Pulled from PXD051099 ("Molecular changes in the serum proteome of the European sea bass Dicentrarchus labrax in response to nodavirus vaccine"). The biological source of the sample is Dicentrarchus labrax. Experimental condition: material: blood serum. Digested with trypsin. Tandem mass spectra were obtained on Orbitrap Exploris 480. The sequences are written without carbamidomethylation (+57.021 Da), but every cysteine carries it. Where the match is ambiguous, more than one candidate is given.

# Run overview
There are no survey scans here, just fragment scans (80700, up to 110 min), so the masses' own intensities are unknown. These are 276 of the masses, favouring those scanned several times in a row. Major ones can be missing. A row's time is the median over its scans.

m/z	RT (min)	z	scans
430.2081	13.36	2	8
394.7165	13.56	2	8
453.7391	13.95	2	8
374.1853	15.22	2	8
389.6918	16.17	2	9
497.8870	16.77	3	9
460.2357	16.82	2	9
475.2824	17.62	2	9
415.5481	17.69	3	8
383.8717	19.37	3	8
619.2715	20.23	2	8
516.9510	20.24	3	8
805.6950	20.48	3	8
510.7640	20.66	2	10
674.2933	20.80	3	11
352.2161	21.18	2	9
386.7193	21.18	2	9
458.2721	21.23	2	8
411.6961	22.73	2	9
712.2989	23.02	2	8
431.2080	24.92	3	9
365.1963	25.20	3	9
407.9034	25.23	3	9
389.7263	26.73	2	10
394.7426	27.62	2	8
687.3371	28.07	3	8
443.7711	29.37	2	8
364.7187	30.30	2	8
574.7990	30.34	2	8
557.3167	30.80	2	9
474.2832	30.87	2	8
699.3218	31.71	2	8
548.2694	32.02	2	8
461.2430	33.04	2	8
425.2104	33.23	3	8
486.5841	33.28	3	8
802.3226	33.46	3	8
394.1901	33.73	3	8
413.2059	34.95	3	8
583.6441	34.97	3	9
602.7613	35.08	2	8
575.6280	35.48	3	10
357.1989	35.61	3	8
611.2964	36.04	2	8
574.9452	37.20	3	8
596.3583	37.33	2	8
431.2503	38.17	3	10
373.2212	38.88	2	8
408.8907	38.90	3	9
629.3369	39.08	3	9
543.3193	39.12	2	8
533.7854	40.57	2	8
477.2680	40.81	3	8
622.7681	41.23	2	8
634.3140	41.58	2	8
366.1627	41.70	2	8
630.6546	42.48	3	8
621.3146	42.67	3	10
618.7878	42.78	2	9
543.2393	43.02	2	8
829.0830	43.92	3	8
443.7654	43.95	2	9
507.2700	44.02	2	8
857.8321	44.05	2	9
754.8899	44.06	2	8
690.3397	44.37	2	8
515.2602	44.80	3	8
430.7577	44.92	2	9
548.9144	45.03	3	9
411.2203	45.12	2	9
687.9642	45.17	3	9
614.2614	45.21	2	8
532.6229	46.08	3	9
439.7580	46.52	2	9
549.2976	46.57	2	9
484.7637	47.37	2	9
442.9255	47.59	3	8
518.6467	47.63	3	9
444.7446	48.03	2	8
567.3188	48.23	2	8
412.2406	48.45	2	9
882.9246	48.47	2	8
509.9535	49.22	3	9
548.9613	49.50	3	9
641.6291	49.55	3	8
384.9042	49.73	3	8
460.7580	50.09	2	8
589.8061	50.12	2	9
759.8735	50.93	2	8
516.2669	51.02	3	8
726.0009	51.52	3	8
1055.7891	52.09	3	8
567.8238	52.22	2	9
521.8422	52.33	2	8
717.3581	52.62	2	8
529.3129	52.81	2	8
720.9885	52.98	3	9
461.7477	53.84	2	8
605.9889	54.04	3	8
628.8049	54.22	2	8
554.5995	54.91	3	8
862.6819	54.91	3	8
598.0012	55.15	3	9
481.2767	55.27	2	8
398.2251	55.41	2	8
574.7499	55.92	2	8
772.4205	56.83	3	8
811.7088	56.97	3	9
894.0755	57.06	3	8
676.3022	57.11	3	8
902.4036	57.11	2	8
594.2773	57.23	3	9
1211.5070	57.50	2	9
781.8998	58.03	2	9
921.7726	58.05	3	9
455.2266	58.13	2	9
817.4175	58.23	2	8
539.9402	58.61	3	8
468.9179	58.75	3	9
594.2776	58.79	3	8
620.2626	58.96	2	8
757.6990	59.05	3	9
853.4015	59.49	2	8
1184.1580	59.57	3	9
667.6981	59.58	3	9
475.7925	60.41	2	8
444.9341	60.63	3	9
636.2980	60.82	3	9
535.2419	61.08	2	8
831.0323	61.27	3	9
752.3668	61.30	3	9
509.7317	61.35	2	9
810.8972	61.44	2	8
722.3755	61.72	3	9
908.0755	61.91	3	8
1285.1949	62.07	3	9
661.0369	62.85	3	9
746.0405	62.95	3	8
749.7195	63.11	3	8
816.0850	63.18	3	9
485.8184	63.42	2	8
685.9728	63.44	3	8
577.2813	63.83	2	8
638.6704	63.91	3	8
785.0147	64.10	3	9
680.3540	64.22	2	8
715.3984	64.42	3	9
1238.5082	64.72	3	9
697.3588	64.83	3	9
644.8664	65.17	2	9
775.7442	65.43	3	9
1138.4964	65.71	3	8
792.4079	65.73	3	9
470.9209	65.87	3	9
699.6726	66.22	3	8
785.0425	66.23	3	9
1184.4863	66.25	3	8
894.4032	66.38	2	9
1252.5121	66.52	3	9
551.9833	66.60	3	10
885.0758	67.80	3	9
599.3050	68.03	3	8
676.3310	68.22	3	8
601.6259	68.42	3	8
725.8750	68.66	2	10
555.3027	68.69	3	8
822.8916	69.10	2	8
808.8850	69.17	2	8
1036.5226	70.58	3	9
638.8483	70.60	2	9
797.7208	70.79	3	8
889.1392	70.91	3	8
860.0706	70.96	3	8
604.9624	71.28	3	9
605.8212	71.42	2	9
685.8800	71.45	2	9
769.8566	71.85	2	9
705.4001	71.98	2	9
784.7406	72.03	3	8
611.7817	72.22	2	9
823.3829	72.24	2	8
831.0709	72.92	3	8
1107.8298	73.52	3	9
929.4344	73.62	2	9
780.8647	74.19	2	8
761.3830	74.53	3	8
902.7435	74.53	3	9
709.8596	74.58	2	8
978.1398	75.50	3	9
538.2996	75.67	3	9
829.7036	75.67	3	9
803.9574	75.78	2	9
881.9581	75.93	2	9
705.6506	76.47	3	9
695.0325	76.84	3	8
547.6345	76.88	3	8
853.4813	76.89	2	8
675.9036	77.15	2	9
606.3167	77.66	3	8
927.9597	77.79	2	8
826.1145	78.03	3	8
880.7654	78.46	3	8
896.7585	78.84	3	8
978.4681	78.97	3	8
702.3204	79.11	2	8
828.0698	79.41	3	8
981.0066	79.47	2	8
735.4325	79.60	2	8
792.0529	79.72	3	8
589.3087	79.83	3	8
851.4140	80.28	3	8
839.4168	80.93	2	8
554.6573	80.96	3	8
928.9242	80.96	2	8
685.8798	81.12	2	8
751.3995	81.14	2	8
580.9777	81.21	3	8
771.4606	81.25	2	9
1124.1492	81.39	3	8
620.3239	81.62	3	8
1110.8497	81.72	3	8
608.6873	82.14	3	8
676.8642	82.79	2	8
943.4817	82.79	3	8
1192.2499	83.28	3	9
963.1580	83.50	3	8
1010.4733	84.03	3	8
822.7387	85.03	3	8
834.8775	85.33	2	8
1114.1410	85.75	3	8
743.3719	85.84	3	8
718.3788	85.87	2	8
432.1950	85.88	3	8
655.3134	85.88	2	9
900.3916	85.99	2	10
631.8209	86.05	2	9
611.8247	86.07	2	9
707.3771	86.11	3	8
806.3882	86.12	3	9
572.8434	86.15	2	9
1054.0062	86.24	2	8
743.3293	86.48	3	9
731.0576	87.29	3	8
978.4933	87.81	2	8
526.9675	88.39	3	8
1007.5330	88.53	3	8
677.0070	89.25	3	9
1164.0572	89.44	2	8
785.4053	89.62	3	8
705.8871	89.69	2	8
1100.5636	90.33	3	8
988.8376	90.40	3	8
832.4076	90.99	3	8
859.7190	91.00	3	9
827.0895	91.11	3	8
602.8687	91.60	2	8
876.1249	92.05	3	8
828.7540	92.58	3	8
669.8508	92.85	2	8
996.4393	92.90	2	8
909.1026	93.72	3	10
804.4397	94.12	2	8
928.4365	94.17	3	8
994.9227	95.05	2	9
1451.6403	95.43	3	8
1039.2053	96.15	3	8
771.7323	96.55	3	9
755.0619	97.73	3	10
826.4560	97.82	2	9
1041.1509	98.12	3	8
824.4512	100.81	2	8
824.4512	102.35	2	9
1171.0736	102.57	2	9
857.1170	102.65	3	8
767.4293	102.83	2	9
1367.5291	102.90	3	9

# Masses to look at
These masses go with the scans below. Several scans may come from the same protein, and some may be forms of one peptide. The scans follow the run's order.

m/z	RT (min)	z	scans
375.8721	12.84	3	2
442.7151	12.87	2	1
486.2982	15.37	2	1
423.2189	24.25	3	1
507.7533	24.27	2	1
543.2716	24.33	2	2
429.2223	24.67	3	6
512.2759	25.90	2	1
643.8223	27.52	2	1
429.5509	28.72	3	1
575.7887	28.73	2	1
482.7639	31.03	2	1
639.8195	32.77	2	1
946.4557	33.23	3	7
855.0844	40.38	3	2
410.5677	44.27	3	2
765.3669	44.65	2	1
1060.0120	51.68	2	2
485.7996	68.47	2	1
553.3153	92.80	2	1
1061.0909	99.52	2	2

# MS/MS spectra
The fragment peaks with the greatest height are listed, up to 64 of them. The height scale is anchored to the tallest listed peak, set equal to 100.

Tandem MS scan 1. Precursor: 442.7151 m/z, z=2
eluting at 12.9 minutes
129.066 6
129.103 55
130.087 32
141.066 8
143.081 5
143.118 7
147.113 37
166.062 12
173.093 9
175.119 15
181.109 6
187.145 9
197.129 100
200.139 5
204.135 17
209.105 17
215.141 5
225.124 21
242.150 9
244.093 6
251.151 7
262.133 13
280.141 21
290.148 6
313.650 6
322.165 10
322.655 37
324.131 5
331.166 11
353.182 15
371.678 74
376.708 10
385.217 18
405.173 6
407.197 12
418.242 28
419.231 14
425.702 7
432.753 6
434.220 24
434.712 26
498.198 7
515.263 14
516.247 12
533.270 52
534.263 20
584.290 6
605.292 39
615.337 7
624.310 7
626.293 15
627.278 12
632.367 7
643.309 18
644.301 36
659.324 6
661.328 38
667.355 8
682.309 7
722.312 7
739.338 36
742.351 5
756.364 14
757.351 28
Putative IDs:
* AAHADSQGK	confident, 99%
Source protein: Thyroxine-binding globulin (LOC127375470, A0A8P4KNY5)
Peak assignments: {"371.678": "y7++", "129.103": "y1-H2O", "605.292": "y6", "147.113": "y1", "130.087": "y1-NH3", "280.141": "b3", "204.135": "y2", "419.231": "y4", "262.133": "b3-H2O", "516.247": "y5-H2O", "407.197": "y8++", "742.351": "y7", "143.081": "b2", "324.131": "int HAD"}

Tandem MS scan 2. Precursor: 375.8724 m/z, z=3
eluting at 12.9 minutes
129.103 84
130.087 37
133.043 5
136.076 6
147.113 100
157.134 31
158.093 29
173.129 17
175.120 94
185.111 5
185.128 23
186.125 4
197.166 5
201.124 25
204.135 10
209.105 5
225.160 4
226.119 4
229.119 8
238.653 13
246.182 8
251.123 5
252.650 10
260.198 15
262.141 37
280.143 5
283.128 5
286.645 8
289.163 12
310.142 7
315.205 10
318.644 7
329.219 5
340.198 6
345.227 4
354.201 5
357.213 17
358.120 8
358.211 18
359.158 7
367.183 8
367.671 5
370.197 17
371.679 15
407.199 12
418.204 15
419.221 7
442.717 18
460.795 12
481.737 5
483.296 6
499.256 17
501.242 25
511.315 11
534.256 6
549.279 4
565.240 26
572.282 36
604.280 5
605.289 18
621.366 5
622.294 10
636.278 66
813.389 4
Compared with scan 1, this peptide measures about 241.18 Da heavier. Shared peaks include that scan's y1, y2, y4, y6, y7++ and y8++.
Putative IDs:
* KLAAHADSQGK	confident, 99%
Source protein: Thyroxine-binding globulin (LOC127375470, A0A8P4KNY5)
Peak assignments: {"147.113": "y1", "129.103": "y1-H2O", "130.087": "y1-NH3", "605.289": "y6", "442.717": "y9++", "499.256": "y10++", "370.197": "precursor-NH3+++", "371.679": "y7++", "407.199": "y8++", "204.135": "y2", "252.650": "b5-NH3++", "419.221": "y4", "534.256": "y5", "354.201": "b7++", "481.737": "b10-NH3++", "280.143": "int AAH", "225.160": "b2-NH3", "186.125": "y2-H2O", "813.389": "y8"}

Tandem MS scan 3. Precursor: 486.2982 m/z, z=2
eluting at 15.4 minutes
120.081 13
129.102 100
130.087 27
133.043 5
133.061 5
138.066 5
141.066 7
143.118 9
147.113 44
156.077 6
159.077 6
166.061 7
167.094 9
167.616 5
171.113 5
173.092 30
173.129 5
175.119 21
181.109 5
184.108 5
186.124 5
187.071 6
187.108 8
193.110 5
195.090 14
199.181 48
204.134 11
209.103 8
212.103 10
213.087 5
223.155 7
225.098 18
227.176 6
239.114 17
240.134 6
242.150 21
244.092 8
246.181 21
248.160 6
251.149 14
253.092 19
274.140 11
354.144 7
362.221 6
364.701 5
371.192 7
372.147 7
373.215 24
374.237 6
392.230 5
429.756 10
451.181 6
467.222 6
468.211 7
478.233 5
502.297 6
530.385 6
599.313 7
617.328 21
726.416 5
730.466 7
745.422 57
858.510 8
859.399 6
Putative IDs:
* LIKDQQVK	confident, 99%
Source protein: VWFA domain-containing protein (col6a1, A0A8P4GLQ6)
Peak assignments: {"129.102": "y1-H2O", "745.422": "y6", "199.181": "a2", "147.113": "y1", "130.087": "y1-NH3", "373.215": "y6++", "617.328": "y5", "246.181": "y2", "429.756": "y7++", "858.510": "y7", "599.313": "y5-H2O", "227.176": "b2", "374.237": "y3", "502.297": "y4", "364.701": "y6-NH3++", "726.416": "b6"}

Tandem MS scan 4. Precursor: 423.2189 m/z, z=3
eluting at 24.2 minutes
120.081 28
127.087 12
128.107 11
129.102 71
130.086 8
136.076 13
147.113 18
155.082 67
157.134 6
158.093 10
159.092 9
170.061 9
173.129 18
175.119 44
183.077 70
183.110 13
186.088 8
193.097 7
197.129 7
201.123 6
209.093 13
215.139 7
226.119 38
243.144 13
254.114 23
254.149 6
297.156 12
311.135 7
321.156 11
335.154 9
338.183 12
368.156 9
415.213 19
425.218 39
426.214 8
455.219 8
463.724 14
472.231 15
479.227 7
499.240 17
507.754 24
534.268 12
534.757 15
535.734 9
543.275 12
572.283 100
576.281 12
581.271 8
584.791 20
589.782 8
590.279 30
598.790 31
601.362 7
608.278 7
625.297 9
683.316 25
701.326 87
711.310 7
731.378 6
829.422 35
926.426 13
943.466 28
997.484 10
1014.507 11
Putative IDs:
* VT[Dehydrated]AANKEFSYR	leaning, 80%
* anything else	doubtful, 20%
Source protein: Thyroxine-binding globulin (LOC127375470, A0A8P4KNY5), if the peptide is right
Peak assignments: {"572.283": "y4", "701.326": "y5", "155.082": "int T[Dehydrated]A", "175.119": "y1", "425.218": "y3", "226.119": "int T[Dehydrated]AA", "829.422": "y6", "943.466": "y7", "120.081": "Imm-F", "683.316": "y5-H2O", "507.754": "y8++", "584.791": "y10++", "415.213": "y6++", "499.240": "y8-NH3++", "472.231": "y7++", "534.757": "y9-NH3++", "463.724": "y7-NH3++", "243.144": "int NK", "183.110": "b2", "136.076": "Imm-Y", "926.426": "y7-NH3", "127.087": "int T[Dehydrated]A-CO", "534.268": "y9-H2O++", "543.275": "y9++", "338.183": "y2", "576.281": "y10-NH3++", "321.156": "y2-NH3", "1014.507": "y8", "997.484": "y8-NH3", "158.093": "y1-NH3", "186.088": "int AN", "254.149": "b3"}

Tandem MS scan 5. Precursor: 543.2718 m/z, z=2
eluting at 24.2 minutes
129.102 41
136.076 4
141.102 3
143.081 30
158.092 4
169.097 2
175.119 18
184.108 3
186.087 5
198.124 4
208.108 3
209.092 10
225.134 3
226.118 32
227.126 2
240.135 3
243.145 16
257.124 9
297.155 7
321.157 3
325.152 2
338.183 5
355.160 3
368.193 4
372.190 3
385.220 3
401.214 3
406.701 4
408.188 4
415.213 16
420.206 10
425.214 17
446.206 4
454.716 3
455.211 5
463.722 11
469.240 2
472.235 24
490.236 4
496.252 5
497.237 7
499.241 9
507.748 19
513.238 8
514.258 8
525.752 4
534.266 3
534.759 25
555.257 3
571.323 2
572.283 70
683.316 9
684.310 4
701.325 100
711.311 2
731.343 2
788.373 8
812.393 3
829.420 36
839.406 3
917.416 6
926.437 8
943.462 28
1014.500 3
Putative IDs:
* AANKEFSYR	confident, 99%
Source protein: Thyroxine-binding globulin (LOC127375470, A0A8P4KNY5)
Peak assignments: {"701.325": "y5", "572.283": "y4", "829.420": "y6", "143.081": "b2", "943.462": "y7", "534.759": "precursor-NH3++", "472.235": "y7++", "507.748": "y8++", "175.119": "y1", "425.214": "y3", "243.145": "int NK", "415.213": "y6++", "463.722": "y7-NH3++", "257.124": "b3", "683.316": "y5-H2O", "499.241": "y8-NH3++", "514.258": "b5", "926.437": "y7-NH3", "497.237": "b5-NH3", "186.087": "int AN", "338.183": "y2", "496.252": "b5-H2O", "368.193": "b4-NH3", "158.092": "y1-NH3", "406.701": "y6-NH3++", "408.188": "y3-NH3", "136.076": "Imm-Y", "321.157": "y2-NH3", "372.190": "int NKE", "385.220": "b4", "534.266": "precursor-H2O++", "1014.500": "y8", "555.257": "y4-NH3", "184.108": "b4-H2O++", "812.393": "y6-NH3", "731.343": "b7-NH3"}

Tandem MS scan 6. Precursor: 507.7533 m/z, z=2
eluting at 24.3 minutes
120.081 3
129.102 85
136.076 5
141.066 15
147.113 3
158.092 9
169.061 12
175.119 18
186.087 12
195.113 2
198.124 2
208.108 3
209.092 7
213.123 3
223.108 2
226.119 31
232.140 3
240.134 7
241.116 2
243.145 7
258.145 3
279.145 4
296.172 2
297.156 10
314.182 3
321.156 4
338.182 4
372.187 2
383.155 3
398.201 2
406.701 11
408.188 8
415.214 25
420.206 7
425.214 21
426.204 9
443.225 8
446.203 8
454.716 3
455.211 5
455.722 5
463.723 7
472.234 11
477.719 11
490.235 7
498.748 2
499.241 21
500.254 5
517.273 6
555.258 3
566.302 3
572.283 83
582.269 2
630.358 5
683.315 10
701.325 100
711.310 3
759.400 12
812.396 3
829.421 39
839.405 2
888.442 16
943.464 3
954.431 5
Compared with scan 5, this peptide measures about 71.04 Da lighter. The peaks in common include scan 5's y2, y3, y4, y5, y6, y6++, y7 and y7++. Shifted by that mass: that scan's b3 to 186.087 (b2 here), b4 to 314.182 (b3 here), b5 to 443.225 (b4 here).
Putative IDs:
* ANKEFSYR	confident, 99%
Source protein: Thyroxine-binding globulin (LOC127375470, A0A8P4KNY5)
Peak assignments: {"701.325": "y5", "572.283": "y4", "829.421": "y6", "415.214": "y6++", "425.214": "y3", "499.241": "precursor-NH3++", "175.119": "y1", "186.087": "b2", "169.061": "b2-NH3", "472.234": "y7++", "406.701": "y6-NH3++", "297.156": "b3-NH3", "683.315": "y5-H2O", "158.092": "a2", "443.225": "b4", "408.188": "y3-NH3", "463.723": "y7-NH3++", "243.145": "int NK", "240.134": "int KE-H2O", "136.076": "Imm-Y", "321.156": "y2-NH3", "338.182": "y2", "555.258": "y4-NH3", "943.464": "y7", "812.396": "y6-NH3", "314.182": "b3", "120.081": "Imm-F", "258.145": "int KE", "296.172": "b3-H2O", "372.187": "int NKE", "498.748": "precursor-H2O++"}

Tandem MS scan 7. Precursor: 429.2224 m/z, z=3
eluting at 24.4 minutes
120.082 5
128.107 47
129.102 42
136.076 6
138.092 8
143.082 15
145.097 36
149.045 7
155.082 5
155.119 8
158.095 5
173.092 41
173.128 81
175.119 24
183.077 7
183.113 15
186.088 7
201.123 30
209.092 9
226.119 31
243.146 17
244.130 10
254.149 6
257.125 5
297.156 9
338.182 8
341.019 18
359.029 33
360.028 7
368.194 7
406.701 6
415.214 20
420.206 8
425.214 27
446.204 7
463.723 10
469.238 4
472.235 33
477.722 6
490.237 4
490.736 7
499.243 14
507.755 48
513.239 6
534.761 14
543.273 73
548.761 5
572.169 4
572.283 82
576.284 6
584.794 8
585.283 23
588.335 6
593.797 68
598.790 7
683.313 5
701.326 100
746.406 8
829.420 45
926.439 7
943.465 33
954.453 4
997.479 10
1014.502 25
Against scan 5, this peptide measures about 200.12 Da heavier. Recurring here: scan 5's y4, y5, y6, y6++, y7, y7++, y8 and y8++.
Putative IDs:
* VTAANKEFSYR	confident, 99%
Source protein: Thyroxine-binding globulin (LOC127375470, A0A8P4KNY5)
Peak assignments: {"701.326": "y5", "572.283": "y4", "173.128": "a2", "543.273": "y9++", "593.797": "y10++", "507.755": "y8++", "829.420": "y6", "173.092": "int TA", "145.097": "int TA-CO", "943.465": "y7", "472.235": "y7++", "226.119": "int TAA-H2O", "201.123": "b2", "425.214": "y3", "1014.502": "y8", "175.119": "y1", "585.283": "y10-NH3++", "415.214": "y6++", "243.146": "int NK", "143.082": "int AA", "183.113": "b2-H2O", "534.761": "y9-NH3++", "499.243": "y8-NH3++", "244.130": "int TAA", "997.479": "y8-NH3", "463.723": "y7-NH3++", "584.794": "y10-H2O++", "338.182": "y2", "926.439": "y7-NH3", "186.088": "int AN", "254.149": "b3-H2O", "406.701": "y6-NH3++", "136.076": "Imm-Y", "683.313": "y5-H2O", "155.082": "int TA-H2O", "120.082": "Imm-F", "257.125": "int AAN", "158.095": "y1-NH3"}

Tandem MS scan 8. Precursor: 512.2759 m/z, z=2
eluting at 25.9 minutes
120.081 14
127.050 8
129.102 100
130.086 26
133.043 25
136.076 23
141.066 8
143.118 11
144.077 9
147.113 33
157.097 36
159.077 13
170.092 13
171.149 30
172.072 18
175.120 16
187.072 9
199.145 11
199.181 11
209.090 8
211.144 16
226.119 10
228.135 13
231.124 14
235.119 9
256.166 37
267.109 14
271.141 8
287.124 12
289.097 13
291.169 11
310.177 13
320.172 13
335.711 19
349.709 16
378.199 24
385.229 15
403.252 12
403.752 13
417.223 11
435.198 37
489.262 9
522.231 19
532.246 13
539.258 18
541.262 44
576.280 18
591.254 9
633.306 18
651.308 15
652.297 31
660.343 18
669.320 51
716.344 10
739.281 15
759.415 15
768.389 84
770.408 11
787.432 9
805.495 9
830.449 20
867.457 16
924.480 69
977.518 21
Putative IDs:
* VGVVQYSGSK	confident, 99%
Source protein: VWFA domain-containing protein (col6a1, A0A8P4GLQ6)
Peak assignments: {"129.102": "a2", "768.389": "y7", "924.480": "y9", "669.320": "y6", "541.262": "y5", "256.166": "b3", "157.097": "b2", "147.113": "y1", "652.297": "y6-NH3", "171.149": "int VV-CO", "130.086": "y1-NH3", "378.199": "y4", "136.076": "Imm-Y", "867.457": "y8", "651.308": "y6-H2O", "228.135": "int VQ", "199.145": "int VV", "291.169": "y3"}

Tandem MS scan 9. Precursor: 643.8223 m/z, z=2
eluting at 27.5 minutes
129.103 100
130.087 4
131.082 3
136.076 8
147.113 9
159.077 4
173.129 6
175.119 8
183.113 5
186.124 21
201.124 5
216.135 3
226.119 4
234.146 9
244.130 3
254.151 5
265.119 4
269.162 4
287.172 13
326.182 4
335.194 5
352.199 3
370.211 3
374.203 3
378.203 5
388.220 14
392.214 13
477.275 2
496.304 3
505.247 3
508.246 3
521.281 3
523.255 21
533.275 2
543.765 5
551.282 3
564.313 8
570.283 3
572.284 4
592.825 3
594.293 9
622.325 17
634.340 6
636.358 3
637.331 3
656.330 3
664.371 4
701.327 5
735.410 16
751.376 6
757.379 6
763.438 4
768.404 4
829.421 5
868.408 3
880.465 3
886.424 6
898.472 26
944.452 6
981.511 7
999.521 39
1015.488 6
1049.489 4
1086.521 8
Compared with scan 7, the neutral mass is about 0.98 Da heavier. The peaks in common include scan 7's b2, y1, y4, y5 and y6. Moved by the same mass, divided by the ion's charge: scan 7's y7 to 944.452, y8 to 1015.488, y8++ to 508.246, y9++ to 543.765, y10++ to 594.293.
Putative IDs:
* VTAAN[Deamidated]KEFSYR	confident, 99%
Source protein: Thyroxine-binding globulin (LOC127375470, A0A8P4KNY5)
Peak assignments: {"594.293": "y10++", "1086.521": "y9", "136.076": "Imm-Y", "175.119": "y1", "944.452": "y7", "173.129": "a2", "1015.488": "y8", "543.765": "y9++", "701.327": "y5", "829.421": "y6", "254.151": "b3-H2O", "183.113": "b2-H2O", "201.124": "b2", "572.284": "y4", "508.246": "y8++"}

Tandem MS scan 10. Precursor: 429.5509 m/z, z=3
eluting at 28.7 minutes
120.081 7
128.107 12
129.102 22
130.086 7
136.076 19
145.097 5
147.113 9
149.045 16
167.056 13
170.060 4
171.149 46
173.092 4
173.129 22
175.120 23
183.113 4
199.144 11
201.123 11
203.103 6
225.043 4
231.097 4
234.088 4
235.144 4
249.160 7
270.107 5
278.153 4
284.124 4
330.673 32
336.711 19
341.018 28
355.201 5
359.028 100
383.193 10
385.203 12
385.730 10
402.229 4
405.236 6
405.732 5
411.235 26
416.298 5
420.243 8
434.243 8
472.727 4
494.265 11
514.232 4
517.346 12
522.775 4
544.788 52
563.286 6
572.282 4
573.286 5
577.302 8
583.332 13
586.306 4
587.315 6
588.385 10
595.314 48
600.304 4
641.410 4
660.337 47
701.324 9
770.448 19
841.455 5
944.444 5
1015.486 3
The same neutral mass as scan 9, at another charge. Shared peaks include that scan's b2, y1, y4, y5, y7 and y8.
Putative IDs:
* VTAAN[Deamidated]KEFSYR	leaning, 70%
* anything else	doubtful, 30%
Source protein: Thyroxine-binding globulin (LOC127375470, A0A8P4KNY5), if the peptide is right
Peak assignments: {"175.120": "y1", "173.129": "a2", "136.076": "Imm-Y", "201.123": "b2", "701.324": "y5", "120.081": "Imm-F", "944.444": "y7", "472.727": "y7++", "572.282": "y4", "183.113": "b2-H2O", "1015.486": "y8"}

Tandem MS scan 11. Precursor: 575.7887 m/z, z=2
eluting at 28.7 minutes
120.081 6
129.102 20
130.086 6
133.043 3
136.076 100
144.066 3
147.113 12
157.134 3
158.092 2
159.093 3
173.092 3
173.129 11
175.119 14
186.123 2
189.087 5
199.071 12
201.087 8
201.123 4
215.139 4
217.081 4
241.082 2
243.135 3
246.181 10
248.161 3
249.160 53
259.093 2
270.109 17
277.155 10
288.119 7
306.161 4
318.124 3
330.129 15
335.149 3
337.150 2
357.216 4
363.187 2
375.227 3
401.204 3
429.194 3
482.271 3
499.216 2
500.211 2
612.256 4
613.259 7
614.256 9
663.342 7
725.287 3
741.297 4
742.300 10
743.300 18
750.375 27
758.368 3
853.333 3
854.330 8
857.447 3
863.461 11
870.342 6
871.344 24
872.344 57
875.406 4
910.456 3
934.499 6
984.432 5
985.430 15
Putative IDs:
* DTALSSNSISR	confident, 99%
Source protein: Thyroxine-binding globulin (LOC127375470, A0A8P4KNY5)
Peak assignments: {"750.375": "y7", "270.109": "b3-H2O", "175.119": "y1", "199.071": "b2-H2O", "863.461": "y8", "288.119": "b3", "663.342": "y6", "934.499": "y9", "189.087": "a2", "217.081": "b2", "401.204": "b4", "158.092": "y1-NH3"}

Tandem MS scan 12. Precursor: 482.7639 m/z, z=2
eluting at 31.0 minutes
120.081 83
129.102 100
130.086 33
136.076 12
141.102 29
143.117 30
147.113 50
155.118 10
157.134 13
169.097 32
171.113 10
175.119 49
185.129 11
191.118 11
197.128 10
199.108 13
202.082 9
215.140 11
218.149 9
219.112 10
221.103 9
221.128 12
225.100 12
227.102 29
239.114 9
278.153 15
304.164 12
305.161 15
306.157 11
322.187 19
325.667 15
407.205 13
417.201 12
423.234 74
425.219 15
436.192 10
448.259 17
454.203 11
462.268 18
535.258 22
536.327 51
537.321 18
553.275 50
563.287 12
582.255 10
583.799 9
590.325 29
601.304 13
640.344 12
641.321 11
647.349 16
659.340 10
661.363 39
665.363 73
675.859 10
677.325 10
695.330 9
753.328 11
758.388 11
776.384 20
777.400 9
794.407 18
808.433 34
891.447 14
Putative IDs:
* GVFAQTVSR	confident, 99%
Source protein: VWFA domain-containing protein (col6a1, A0A8P4GLQ6)
Peak assignments: {"129.102": "a2", "120.081": "Imm-F", "175.119": "y1", "661.363": "y6", "808.433": "y7", "590.325": "y5", "462.268": "y4", "304.164": "b3"}

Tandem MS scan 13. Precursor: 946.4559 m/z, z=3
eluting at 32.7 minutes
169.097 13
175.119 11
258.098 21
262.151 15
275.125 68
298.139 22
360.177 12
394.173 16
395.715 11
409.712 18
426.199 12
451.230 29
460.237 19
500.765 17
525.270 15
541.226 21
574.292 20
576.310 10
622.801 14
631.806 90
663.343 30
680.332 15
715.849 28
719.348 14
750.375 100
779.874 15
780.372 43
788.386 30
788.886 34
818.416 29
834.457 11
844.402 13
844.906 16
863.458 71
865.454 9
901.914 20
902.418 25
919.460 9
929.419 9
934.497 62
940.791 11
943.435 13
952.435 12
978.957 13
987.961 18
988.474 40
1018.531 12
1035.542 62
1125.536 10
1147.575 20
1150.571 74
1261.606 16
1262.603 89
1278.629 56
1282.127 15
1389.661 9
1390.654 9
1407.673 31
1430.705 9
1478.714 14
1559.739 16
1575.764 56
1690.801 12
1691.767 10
Compared with scan 11, this peptide measures about 1686.78 Da heavier. The peaks in common include that scan's y1, y6, y7, y8 and y9.
Putative IDs:
* HHHIGHVTVEDPAEQDTALSSNSISR	confident, 99%
Source protein: Thyroxine-binding globulin (LOC127375470, A0A8P4KNY5)
Peak assignments: {"750.375": "y7", "631.806": "b11++", "1262.603": "b11", "1150.571": "y11", "863.458": "y8", "275.125": "b2", "1035.542": "y10", "934.497": "y9", "1278.629": "y12", "1575.764": "y15", "780.372": "b14++", "788.886": "y15++ isotope", "1407.673": "y13", "663.343": "y6", "788.386": "y15++", "451.230": "b8-H2O++", "818.416": "b7", "715.849": "b13++", "902.418": "b16++ isotope", "298.139": "int PAE", "541.226": "int PAEQD", "901.914": "b16++", "574.292": "b10++", "1147.575": "b10", "460.237": "b8++", "409.712": "b7++", "987.961": "b18++", "500.765": "b9-H2O++", "1559.739": "b14", "1261.606": "y12-NH3", "394.173": "b3-H2O", "844.906": "b15++ isotope", "680.332": "b12++", "262.151": "y2", "1282.127": "y24++", "779.874": "y15-NH3++", "525.270": "b4", "622.801": "b11-H2O++", "719.348": "b6", "1478.714": "y14", "943.435": "b17-H2O++", "978.957": "b18-H2O++", "169.097": "int PA", "844.402": "b15++", "1690.801": "y16", "360.177": "b6++", "426.199": "int PAEQ", "1018.531": "b9", "952.435": "b17++", "940.791": "precursor-NH3+++", "175.119": "y1", "576.310": "y5", "919.460": "b8", "1430.705": "b13", "1390.654": "y13-NH3", "1389.661": "y13-H2O"}

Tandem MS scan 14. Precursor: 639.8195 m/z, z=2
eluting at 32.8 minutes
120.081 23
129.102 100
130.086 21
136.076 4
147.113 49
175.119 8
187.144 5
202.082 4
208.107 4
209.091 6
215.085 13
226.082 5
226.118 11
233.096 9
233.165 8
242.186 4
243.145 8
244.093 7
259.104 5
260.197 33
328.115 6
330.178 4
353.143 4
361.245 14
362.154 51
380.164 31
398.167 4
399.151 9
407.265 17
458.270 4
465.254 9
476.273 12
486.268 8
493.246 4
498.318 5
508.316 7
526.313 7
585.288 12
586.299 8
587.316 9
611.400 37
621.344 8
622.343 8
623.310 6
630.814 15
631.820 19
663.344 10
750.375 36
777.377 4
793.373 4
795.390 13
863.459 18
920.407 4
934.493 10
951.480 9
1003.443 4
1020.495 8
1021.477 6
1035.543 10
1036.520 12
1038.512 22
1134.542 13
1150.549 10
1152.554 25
Compared with scan 11, the neutral mass is about 128.06 Da heavier. Recurring here: scan 11's y1, y6, y7, y8 and y9.
Putative IDs:
* QDTALSSNSISR	confident, 99%
Source protein: Thyroxine-binding globulin (LOC127375470, A0A8P4KNY5)
Peak assignments: {"750.375": "y7", "863.459": "y8", "630.814": "precursor-H2O++", "934.493": "y9", "1035.543": "y10", "663.344": "y6", "399.151": "b4-NH3", "175.119": "y1", "244.093": "b2", "328.115": "b3-NH3", "226.082": "b2-H2O", "398.167": "b4-H2O"}

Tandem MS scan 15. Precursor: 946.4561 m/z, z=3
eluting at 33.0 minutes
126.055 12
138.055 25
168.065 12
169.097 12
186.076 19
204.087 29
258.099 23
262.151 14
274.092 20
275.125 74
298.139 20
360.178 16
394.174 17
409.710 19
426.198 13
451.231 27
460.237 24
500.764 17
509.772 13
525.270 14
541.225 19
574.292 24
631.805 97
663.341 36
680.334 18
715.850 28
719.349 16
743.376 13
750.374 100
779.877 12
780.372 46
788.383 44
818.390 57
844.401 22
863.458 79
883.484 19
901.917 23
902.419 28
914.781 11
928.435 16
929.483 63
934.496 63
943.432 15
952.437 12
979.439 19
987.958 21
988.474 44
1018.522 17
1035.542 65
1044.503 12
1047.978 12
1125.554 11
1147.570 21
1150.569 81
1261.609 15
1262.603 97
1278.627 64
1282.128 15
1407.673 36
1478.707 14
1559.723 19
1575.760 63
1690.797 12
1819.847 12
Same precursor as scan 13 and at about the same time. Recurring here: that scan's y11, y12, y13, y14, y15, y15++, y16 and y24++.
Putative IDs:
* HHHIGHVTVEDPAEQDTALSSNSISR	confident, 99%
Source protein: Thyroxine-binding globulin (LOC127375470, A0A8P4KNY5)
Peak assignments: {"750.374": "y7", "631.805": "b11++", "1262.603": "b11", "1150.569": "y11", "863.458": "y8", "275.125": "b2", "1035.542": "y10", "1278.627": "y12", "934.496": "y9", "1575.760": "y15", "780.372": "b14++", "788.383": "y15++", "663.341": "y6", "1407.673": "y13", "902.419": "b16++ isotope", "715.850": "b13++", "451.231": "b8-H2O++", "574.292": "b10++", "460.237": "b8++", "901.917": "b16++", "844.401": "b15++", "1147.570": "b10", "987.958": "b18++", "298.139": "int PAE", "409.710": "b7++", "1559.723": "b14", "541.225": "int PAEQD", "979.439": "b18-NH3++", "680.334": "b12++", "500.764": "b9-H2O++", "394.174": "b3-H2O", "360.178": "b6++", "719.349": "b6", "1261.609": "y12-NH3", "943.432": "b17-H2O++", "1282.128": "y24++", "1478.707": "y14", "525.270": "b4", "262.151": "y2", "426.198": "int PAEQ", "509.772": "b9++", "1690.797": "y16", "952.437": "b17++", "1819.847": "y17", "1044.503": "b19++", "779.877": "y15-NH3++", "169.097": "int PA"}

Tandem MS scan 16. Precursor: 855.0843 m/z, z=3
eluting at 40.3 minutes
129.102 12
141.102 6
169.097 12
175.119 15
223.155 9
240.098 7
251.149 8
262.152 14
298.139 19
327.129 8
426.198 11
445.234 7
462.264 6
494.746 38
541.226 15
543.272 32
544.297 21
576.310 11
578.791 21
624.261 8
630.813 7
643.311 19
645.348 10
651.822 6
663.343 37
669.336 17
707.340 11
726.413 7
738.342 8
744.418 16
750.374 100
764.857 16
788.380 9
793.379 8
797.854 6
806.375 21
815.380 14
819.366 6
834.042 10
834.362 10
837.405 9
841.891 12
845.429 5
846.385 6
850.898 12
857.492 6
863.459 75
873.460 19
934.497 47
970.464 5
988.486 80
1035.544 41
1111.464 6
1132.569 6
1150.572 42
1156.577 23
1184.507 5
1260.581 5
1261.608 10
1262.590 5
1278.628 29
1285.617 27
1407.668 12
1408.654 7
Against scan 13, the neutral mass is about 274.11 Da lighter. The peaks in common include that scan's y7, y8, y9, y10, y11, y12, y13 and y15++. Shifted by that mass: that scan's b4 to 251.149 (b2 here), b6 to 445.234 (b4 here), b7 to 544.297 (b5 here), b8 to 645.348 (b6 here), b9 to 744.418 (b7 here).
Putative IDs:
* HIGHVTVEDPAEQDTALSSNSISR	confident, 99%
Source protein: Thyroxine-binding globulin (LOC127375470, A0A8P4KNY5)
Peak assignments: {"750.374": "y7", "988.486": "b9", "863.459": "y8", "934.497": "y9", "1150.572": "y11", "1035.544": "y10", "494.746": "b9++", "663.343": "y6", "543.272": "b10++", "1278.628": "y12", "1285.617": "b12", "1156.577": "b11", "806.375": "b15-H2O++", "578.791": "b11++", "544.297": "b5", "873.460": "b8", "643.311": "b12++", "298.139": "int PAE", "744.418": "b7", "764.857": "b14++", "541.226": "int PAEQD", "175.119": "y1", "815.380": "b15++", "262.152": "y2", "841.891": "b16-H2O++", "1407.668": "y13", "850.898": "b16++", "169.097": "int PA", "707.340": "b13++", "426.198": "int PAEQ", "576.310": "y5", "1261.608": "y12-NH3", "645.348": "b6", "788.380": "y15++", "223.155": "a2", "251.149": "b2", "445.234": "b4", "630.813": "y12-H2O++", "1132.569": "y11-H2O", "141.102": "int PA-CO", "462.264": "y4"}

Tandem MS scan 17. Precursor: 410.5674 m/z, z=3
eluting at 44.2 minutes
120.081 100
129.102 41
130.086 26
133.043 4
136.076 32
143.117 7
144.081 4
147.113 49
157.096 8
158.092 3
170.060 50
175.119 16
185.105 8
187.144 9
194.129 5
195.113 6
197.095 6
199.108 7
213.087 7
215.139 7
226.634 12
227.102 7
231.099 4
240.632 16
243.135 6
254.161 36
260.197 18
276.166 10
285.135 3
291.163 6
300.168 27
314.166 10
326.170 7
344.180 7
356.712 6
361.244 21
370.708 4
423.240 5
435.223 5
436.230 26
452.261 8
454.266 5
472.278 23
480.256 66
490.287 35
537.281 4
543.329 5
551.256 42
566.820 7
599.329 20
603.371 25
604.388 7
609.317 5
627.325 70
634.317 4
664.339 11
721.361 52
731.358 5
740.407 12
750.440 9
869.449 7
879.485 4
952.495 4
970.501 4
Putative IDs:
* PRPEFLETLK	confident, 99%
Source protein: Thyroxine-binding globulin (LOC127375470, A0A8P4KNY5)
Peak assignments: {"120.081": "Imm-F", "627.325": "b5", "480.256": "b4", "147.113": "y1", "129.102": "y1-H2O", "254.161": "b2", "490.287": "y4", "130.086": "y1-NH3", "603.371": "y5", "472.278": "y4-H2O", "361.244": "y3", "599.329": "a5", "260.197": "y2", "240.632": "b4++", "740.407": "b6", "314.166": "b5++", "187.144": "int TL-CO", "750.440": "y6", "452.261": "a4", "215.139": "int TL", "199.108": "int PE-CO", "566.820": "y9++", "213.087": "int ET-H2O", "326.170": "int LET-H2O", "869.449": "b7", "344.180": "int LET", "227.102": "int PE", "243.135": "int LE", "609.317": "b5-H2O", "952.495": "b8-H2O", "231.099": "int ET", "879.485": "y7", "970.501": "b8", "370.708": "b6++"}

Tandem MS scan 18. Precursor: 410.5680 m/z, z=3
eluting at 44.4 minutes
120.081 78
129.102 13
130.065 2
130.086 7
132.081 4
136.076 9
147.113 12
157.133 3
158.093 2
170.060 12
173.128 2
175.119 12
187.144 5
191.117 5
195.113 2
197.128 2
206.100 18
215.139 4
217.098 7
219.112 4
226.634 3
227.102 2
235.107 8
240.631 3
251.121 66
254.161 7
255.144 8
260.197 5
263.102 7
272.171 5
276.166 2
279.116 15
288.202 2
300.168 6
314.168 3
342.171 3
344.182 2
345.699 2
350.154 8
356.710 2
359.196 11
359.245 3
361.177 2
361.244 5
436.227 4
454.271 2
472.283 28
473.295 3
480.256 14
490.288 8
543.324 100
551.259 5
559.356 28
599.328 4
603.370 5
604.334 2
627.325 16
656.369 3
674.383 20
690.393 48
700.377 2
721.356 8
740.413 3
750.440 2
Same precursor as scan 17 and at about the same time. Recurring here: scan 17's b5++, b6, y1, y2, y3, y4, y5 and y6.
Putative IDs:
* PRPEFLETLK	confident, 99%
Source protein: Thyroxine-binding globulin (LOC127375470, A0A8P4KNY5)
Peak assignments: {"120.081": "Imm-F", "627.325": "b5", "480.256": "b4", "129.102": "y1-H2O", "147.113": "y1", "490.288": "y4", "130.086": "y1-NH3", "254.161": "b2", "603.370": "y5", "260.197": "y2", "361.244": "y3", "599.328": "a5", "240.631": "b4++", "740.413": "b6", "314.168": "b5++", "344.182": "int LET", "750.440": "y6"}

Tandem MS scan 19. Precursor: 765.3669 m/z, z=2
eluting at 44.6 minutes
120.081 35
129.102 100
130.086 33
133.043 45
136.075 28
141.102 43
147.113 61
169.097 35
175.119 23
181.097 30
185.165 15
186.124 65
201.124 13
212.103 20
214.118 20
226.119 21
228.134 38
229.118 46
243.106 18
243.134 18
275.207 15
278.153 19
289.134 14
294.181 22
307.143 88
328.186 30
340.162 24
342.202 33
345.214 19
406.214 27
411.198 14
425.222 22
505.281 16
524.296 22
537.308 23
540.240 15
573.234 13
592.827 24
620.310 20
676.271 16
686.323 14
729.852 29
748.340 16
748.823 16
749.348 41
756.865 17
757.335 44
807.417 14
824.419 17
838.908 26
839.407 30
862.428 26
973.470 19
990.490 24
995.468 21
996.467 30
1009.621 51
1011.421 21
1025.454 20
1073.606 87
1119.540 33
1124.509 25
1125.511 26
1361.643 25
Putative IDs:
* APNQEQLEDVVCK	confident, 99%
Source protein: VWFA domain-containing protein (col6a1, A0A8P4GLQ6)
Peak assignments: {"129.102": "y1-H2O", "307.143": "y2", "147.113": "y1", "133.043": "Imm-C(cam)", "141.102": "a2", "749.348": "y6", "169.097": "b2", "130.086": "y1-NH3", "1119.540": "y9", "729.852": "y12++", "406.214": "y3", "1125.511": "b10 isotope", "862.428": "y7", "1361.643": "y11", "1124.509": "b10", "340.162": "int PNQ", "990.490": "y8", "620.310": "y5", "1025.454": "b9", "973.470": "y8-NH3", "756.865": "precursor-NH3++", "505.281": "y4", "540.240": "b5", "289.134": "y2-H2O", "411.198": "b4"}

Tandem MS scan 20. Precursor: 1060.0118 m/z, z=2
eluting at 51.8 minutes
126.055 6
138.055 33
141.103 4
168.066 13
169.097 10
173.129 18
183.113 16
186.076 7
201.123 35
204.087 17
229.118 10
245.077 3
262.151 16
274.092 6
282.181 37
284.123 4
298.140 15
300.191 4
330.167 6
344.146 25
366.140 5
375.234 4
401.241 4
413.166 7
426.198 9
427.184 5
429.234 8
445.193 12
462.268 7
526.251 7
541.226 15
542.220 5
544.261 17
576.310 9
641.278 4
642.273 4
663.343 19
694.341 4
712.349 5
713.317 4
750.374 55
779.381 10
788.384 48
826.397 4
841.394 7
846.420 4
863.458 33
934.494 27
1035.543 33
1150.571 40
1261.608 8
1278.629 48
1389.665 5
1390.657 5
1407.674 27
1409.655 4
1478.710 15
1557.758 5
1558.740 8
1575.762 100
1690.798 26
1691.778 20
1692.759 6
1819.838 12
Relative to scan 16, this peptide measures about 444.22 Da lighter. The peaks in common include that scan's y7, y8, y9, y10, y11, y12, y13 and y15++. Shifted by that mass: scan 16's b6 to 201.123 (b2 here), b7 to 300.191 (b3 here), b8 to 429.234 (b4 here), b9 to 544.261 (b5 here), b11 to 712.349 (b7 here).
Putative IDs:
* VTVEDPAEQDTALSSNSISR	confident, 99%
Source protein: Thyroxine-binding globulin (LOC127375470, A0A8P4KNY5)
Peak assignments: {"1575.762": "y15", "750.374": "y7", "1278.629": "y12", "788.384": "y15++", "1150.571": "y11", "282.181": "b3-H2O", "201.123": "b2", "863.458": "y8", "1035.543": "y10", "1407.674": "y13", "934.494": "y9", "1690.798": "y16", "344.146": "int VED", "663.343": "y6", "173.129": "a2", "544.261": "b5", "183.113": "b2-H2O", "262.151": "y2", "298.140": "int PAE", "1478.710": "y14", "541.226": "int PAEQD", "445.193": "int TVED", "1819.838": "y17", "779.381": "y15-H2O++", "229.118": "int VE", "169.097": "int PA", "426.198": "int PAEQ", "576.310": "y5", "429.234": "b4", "1261.608": "y12-NH3", "1558.740": "y15-NH3", "841.394": "b8", "462.268": "y4", "413.166": "int EDPA", "526.251": "b5-H2O", "330.167": "int TVE", "1557.758": "y15-H2O", "712.349": "b7", "1390.657": "y13-NH3", "1389.665": "y13-H2O", "284.123": "int DPA", "375.234": "y3", "141.103": "int PA-CO", "300.191": "b3", "642.273": "int PAEQDT", "694.341": "b7-H2O", "401.241": "a4", "245.077": "int ED"}

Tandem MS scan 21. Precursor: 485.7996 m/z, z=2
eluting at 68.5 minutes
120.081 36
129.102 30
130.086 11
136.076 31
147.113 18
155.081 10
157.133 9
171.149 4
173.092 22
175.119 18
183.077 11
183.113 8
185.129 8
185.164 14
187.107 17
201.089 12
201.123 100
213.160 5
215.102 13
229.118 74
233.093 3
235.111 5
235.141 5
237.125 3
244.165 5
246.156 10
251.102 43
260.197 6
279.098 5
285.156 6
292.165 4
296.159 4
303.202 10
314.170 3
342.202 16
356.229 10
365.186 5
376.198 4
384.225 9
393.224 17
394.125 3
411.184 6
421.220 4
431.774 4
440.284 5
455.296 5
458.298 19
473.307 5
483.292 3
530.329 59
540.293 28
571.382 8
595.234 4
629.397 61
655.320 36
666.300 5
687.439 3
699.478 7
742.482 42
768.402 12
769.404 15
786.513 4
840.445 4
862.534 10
Putative IDs:
* DLLVGGLGVK	confident, 99%
Source protein: VWFA domain-containing protein (col6a1, A0A8P4GLQ6)
Peak assignments: {"201.123": "a2", "229.118": "b2", "629.397": "y7", "530.329": "y6", "742.482": "y8", "129.102": "y1-H2O", "147.113": "y1", "342.202": "b3", "185.164": "int LV-CO", "130.086": "y1-NH3", "303.202": "y3", "285.156": "int GGLG", "473.307": "y5", "213.160": "int LV"}

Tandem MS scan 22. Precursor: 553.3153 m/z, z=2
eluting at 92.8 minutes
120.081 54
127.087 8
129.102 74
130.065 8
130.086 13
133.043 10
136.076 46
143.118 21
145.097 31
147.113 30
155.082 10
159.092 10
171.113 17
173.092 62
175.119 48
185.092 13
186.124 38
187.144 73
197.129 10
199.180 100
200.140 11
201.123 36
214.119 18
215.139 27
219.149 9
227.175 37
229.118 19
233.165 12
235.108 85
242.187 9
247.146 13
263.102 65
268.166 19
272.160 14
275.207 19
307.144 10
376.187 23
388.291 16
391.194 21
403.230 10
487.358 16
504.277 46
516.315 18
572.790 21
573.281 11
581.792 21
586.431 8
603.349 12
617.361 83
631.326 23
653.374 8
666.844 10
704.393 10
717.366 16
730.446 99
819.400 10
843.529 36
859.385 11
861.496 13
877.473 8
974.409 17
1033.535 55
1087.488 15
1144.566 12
Putative IDs:
* DFIITLIDR	confident, 99%
Source protein: VWFA domain-containing protein (col6a1, A0A8P4GLQ6)
Peak assignments: {"730.446": "y6", "235.108": "a2", "617.361": "y5", "263.102": "b2", "120.081": "Imm-F", "175.119": "y1", "843.529": "y7", "376.187": "b3", "516.315": "y4", "403.230": "y3"}
Likely co-fragmented peptide: ILTAVEGDCDVVLKK, 3+, precursor 553.97. Ions: y1 147.113, b2 227.175, y2 275.207, y3 388.291, y4 487.358, y5 586.431, y9 1033.535

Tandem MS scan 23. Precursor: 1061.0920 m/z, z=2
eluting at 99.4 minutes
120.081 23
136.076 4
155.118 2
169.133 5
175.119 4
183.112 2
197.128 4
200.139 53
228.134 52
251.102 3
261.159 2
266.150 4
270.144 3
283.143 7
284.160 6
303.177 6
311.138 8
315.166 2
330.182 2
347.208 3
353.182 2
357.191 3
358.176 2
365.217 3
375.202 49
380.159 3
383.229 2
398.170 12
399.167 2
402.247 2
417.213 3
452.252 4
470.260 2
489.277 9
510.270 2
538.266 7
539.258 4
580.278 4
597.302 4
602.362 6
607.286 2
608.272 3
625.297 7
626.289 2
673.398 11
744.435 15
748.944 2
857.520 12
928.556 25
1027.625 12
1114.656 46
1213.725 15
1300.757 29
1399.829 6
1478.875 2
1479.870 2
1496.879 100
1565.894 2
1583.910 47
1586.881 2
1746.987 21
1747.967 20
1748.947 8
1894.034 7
Putative IDs:
* NIFYSPVSVSVALAALSVGAR	confident, 99%
Source protein: Thyroxine-binding globulin (LOC127375470, A0A8P4KNY5)
Peak assignments: {"1496.879": "y16", "200.139": "a2", "228.134": "b2", "375.202": "b3", "1583.910": "y17", "1114.656": "y12", "1300.757": "y14", "928.556": "y10", "120.081": "Imm-F", "1746.987": "y18", "1213.725": "y13", "744.435": "y8", "1027.625": "y11", "857.520": "y9", "398.170": "int FYS", "673.398": "y7", "489.277": "y5", "311.138": "int FY", "283.143": "int FY-CO", "625.297": "b5", "1894.034": "y19", "538.266": "b4", "1399.829": "y15", "303.177": "y3", "284.160": "int SPV", "602.362": "y6", "169.133": "int PV-CO", "266.150": "int SPV-H2O", "136.076": "Imm-Y", "197.128": "int PV", "597.302": "a5", "175.119": "y1", "380.159": "int FYS-H2O", "251.102": "int YS", "608.272": "b5-NH3", "357.191": "b3-H2O", "347.208": "a3", "315.166": "int SVGA", "402.247": "y4", "607.286": "b5-H2O", "470.260": "int PVSVS", "1479.870": "y16-H2O isotope", "748.944": "y16++", "510.270": "a4", "358.176": "b3-NH3", "1478.875": "y16-H2O", "1565.894": "y17-H2O", "261.159": "int IF", "383.229": "int PVSV"}

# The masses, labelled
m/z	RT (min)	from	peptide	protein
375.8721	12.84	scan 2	KLAAHADSQGK	Thyroxine-binding globulin (A0A8P4KNY5)
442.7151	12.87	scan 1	AAHADSQGK	Thyroxine-binding globulin (A0A8P4KNY5)
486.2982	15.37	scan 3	LIKDQQVK	col6a1
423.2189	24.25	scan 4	VT[Dehydrated]AANKEFSYR (uncertain)	Thyroxine-binding globulin (A0A8P4KNY5), if the peptide is right
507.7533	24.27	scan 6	ANKEFSYR	Thyroxine-binding globulin (A0A8P4KNY5)
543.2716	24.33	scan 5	AANKEFSYR	Thyroxine-binding globulin (A0A8P4KNY5)
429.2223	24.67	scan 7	VTAANKEFSYR	Thyroxine-binding globulin (A0A8P4KNY5)
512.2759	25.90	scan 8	VGVVQYSGSK	col6a1
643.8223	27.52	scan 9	VTAAN[Deamidated]KEFSYR	Thyroxine-binding globulin (A0A8P4KNY5)
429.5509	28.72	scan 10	VTAAN[Deamidated]KEFSYR (uncertain)	Thyroxine-binding globulin (A0A8P4KNY5), if the peptide is right
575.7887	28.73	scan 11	DTALSSNSISR	Thyroxine-binding globulin (A0A8P4KNY5)
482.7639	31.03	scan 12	GVFAQTVSR	col6a1
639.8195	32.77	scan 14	QDTALSSNSISR	Thyroxine-binding globulin (A0A8P4KNY5)
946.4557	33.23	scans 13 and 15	HHHIGHVTVEDPAEQDTALSSNSISR	Thyroxine-binding globulin (A0A8P4KNY5)
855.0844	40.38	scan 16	HIGHVTVEDPAEQDTALSSNSISR	Thyroxine-binding globulin (A0A8P4KNY5)
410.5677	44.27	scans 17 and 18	PRPEFLETLK	Thyroxine-binding globulin (A0A8P4KNY5)
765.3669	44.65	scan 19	APNQEQLEDVVCK	col6a1
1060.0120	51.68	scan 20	VTVEDPAEQDTALSSNSISR	Thyroxine-binding globulin (A0A8P4KNY5)
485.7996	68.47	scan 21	DLLVGGLGVK	col6a1
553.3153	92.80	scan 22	DFIITLIDR	col6a1
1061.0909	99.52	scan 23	NIFYSPVSVSVALAALSVGAR	Thyroxine-binding globulin (A0A8P4KNY5)

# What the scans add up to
- Scans 1, 2, 5, 6, 7, 9, 11, 13, 14, 15, 16, 17, 18, 20 and 23: 12 peptides of Thyroxine-binding globulin (LOC127375470, A0A8P4KNY5). These scans cover residues 21-57, 61-92 and 148-157 of its 415 residues. Scans 4 and 10 may belong here too.
- Scans 3, 8, 12, 19, 21 and 22: 6 peptides of VWFA domain-containing protein (col6a1, A0A8P4GLQ6). These scans cover residues 627-643, 651-660, 739-748, 754-766 and 996-1004 of its 1009 residues.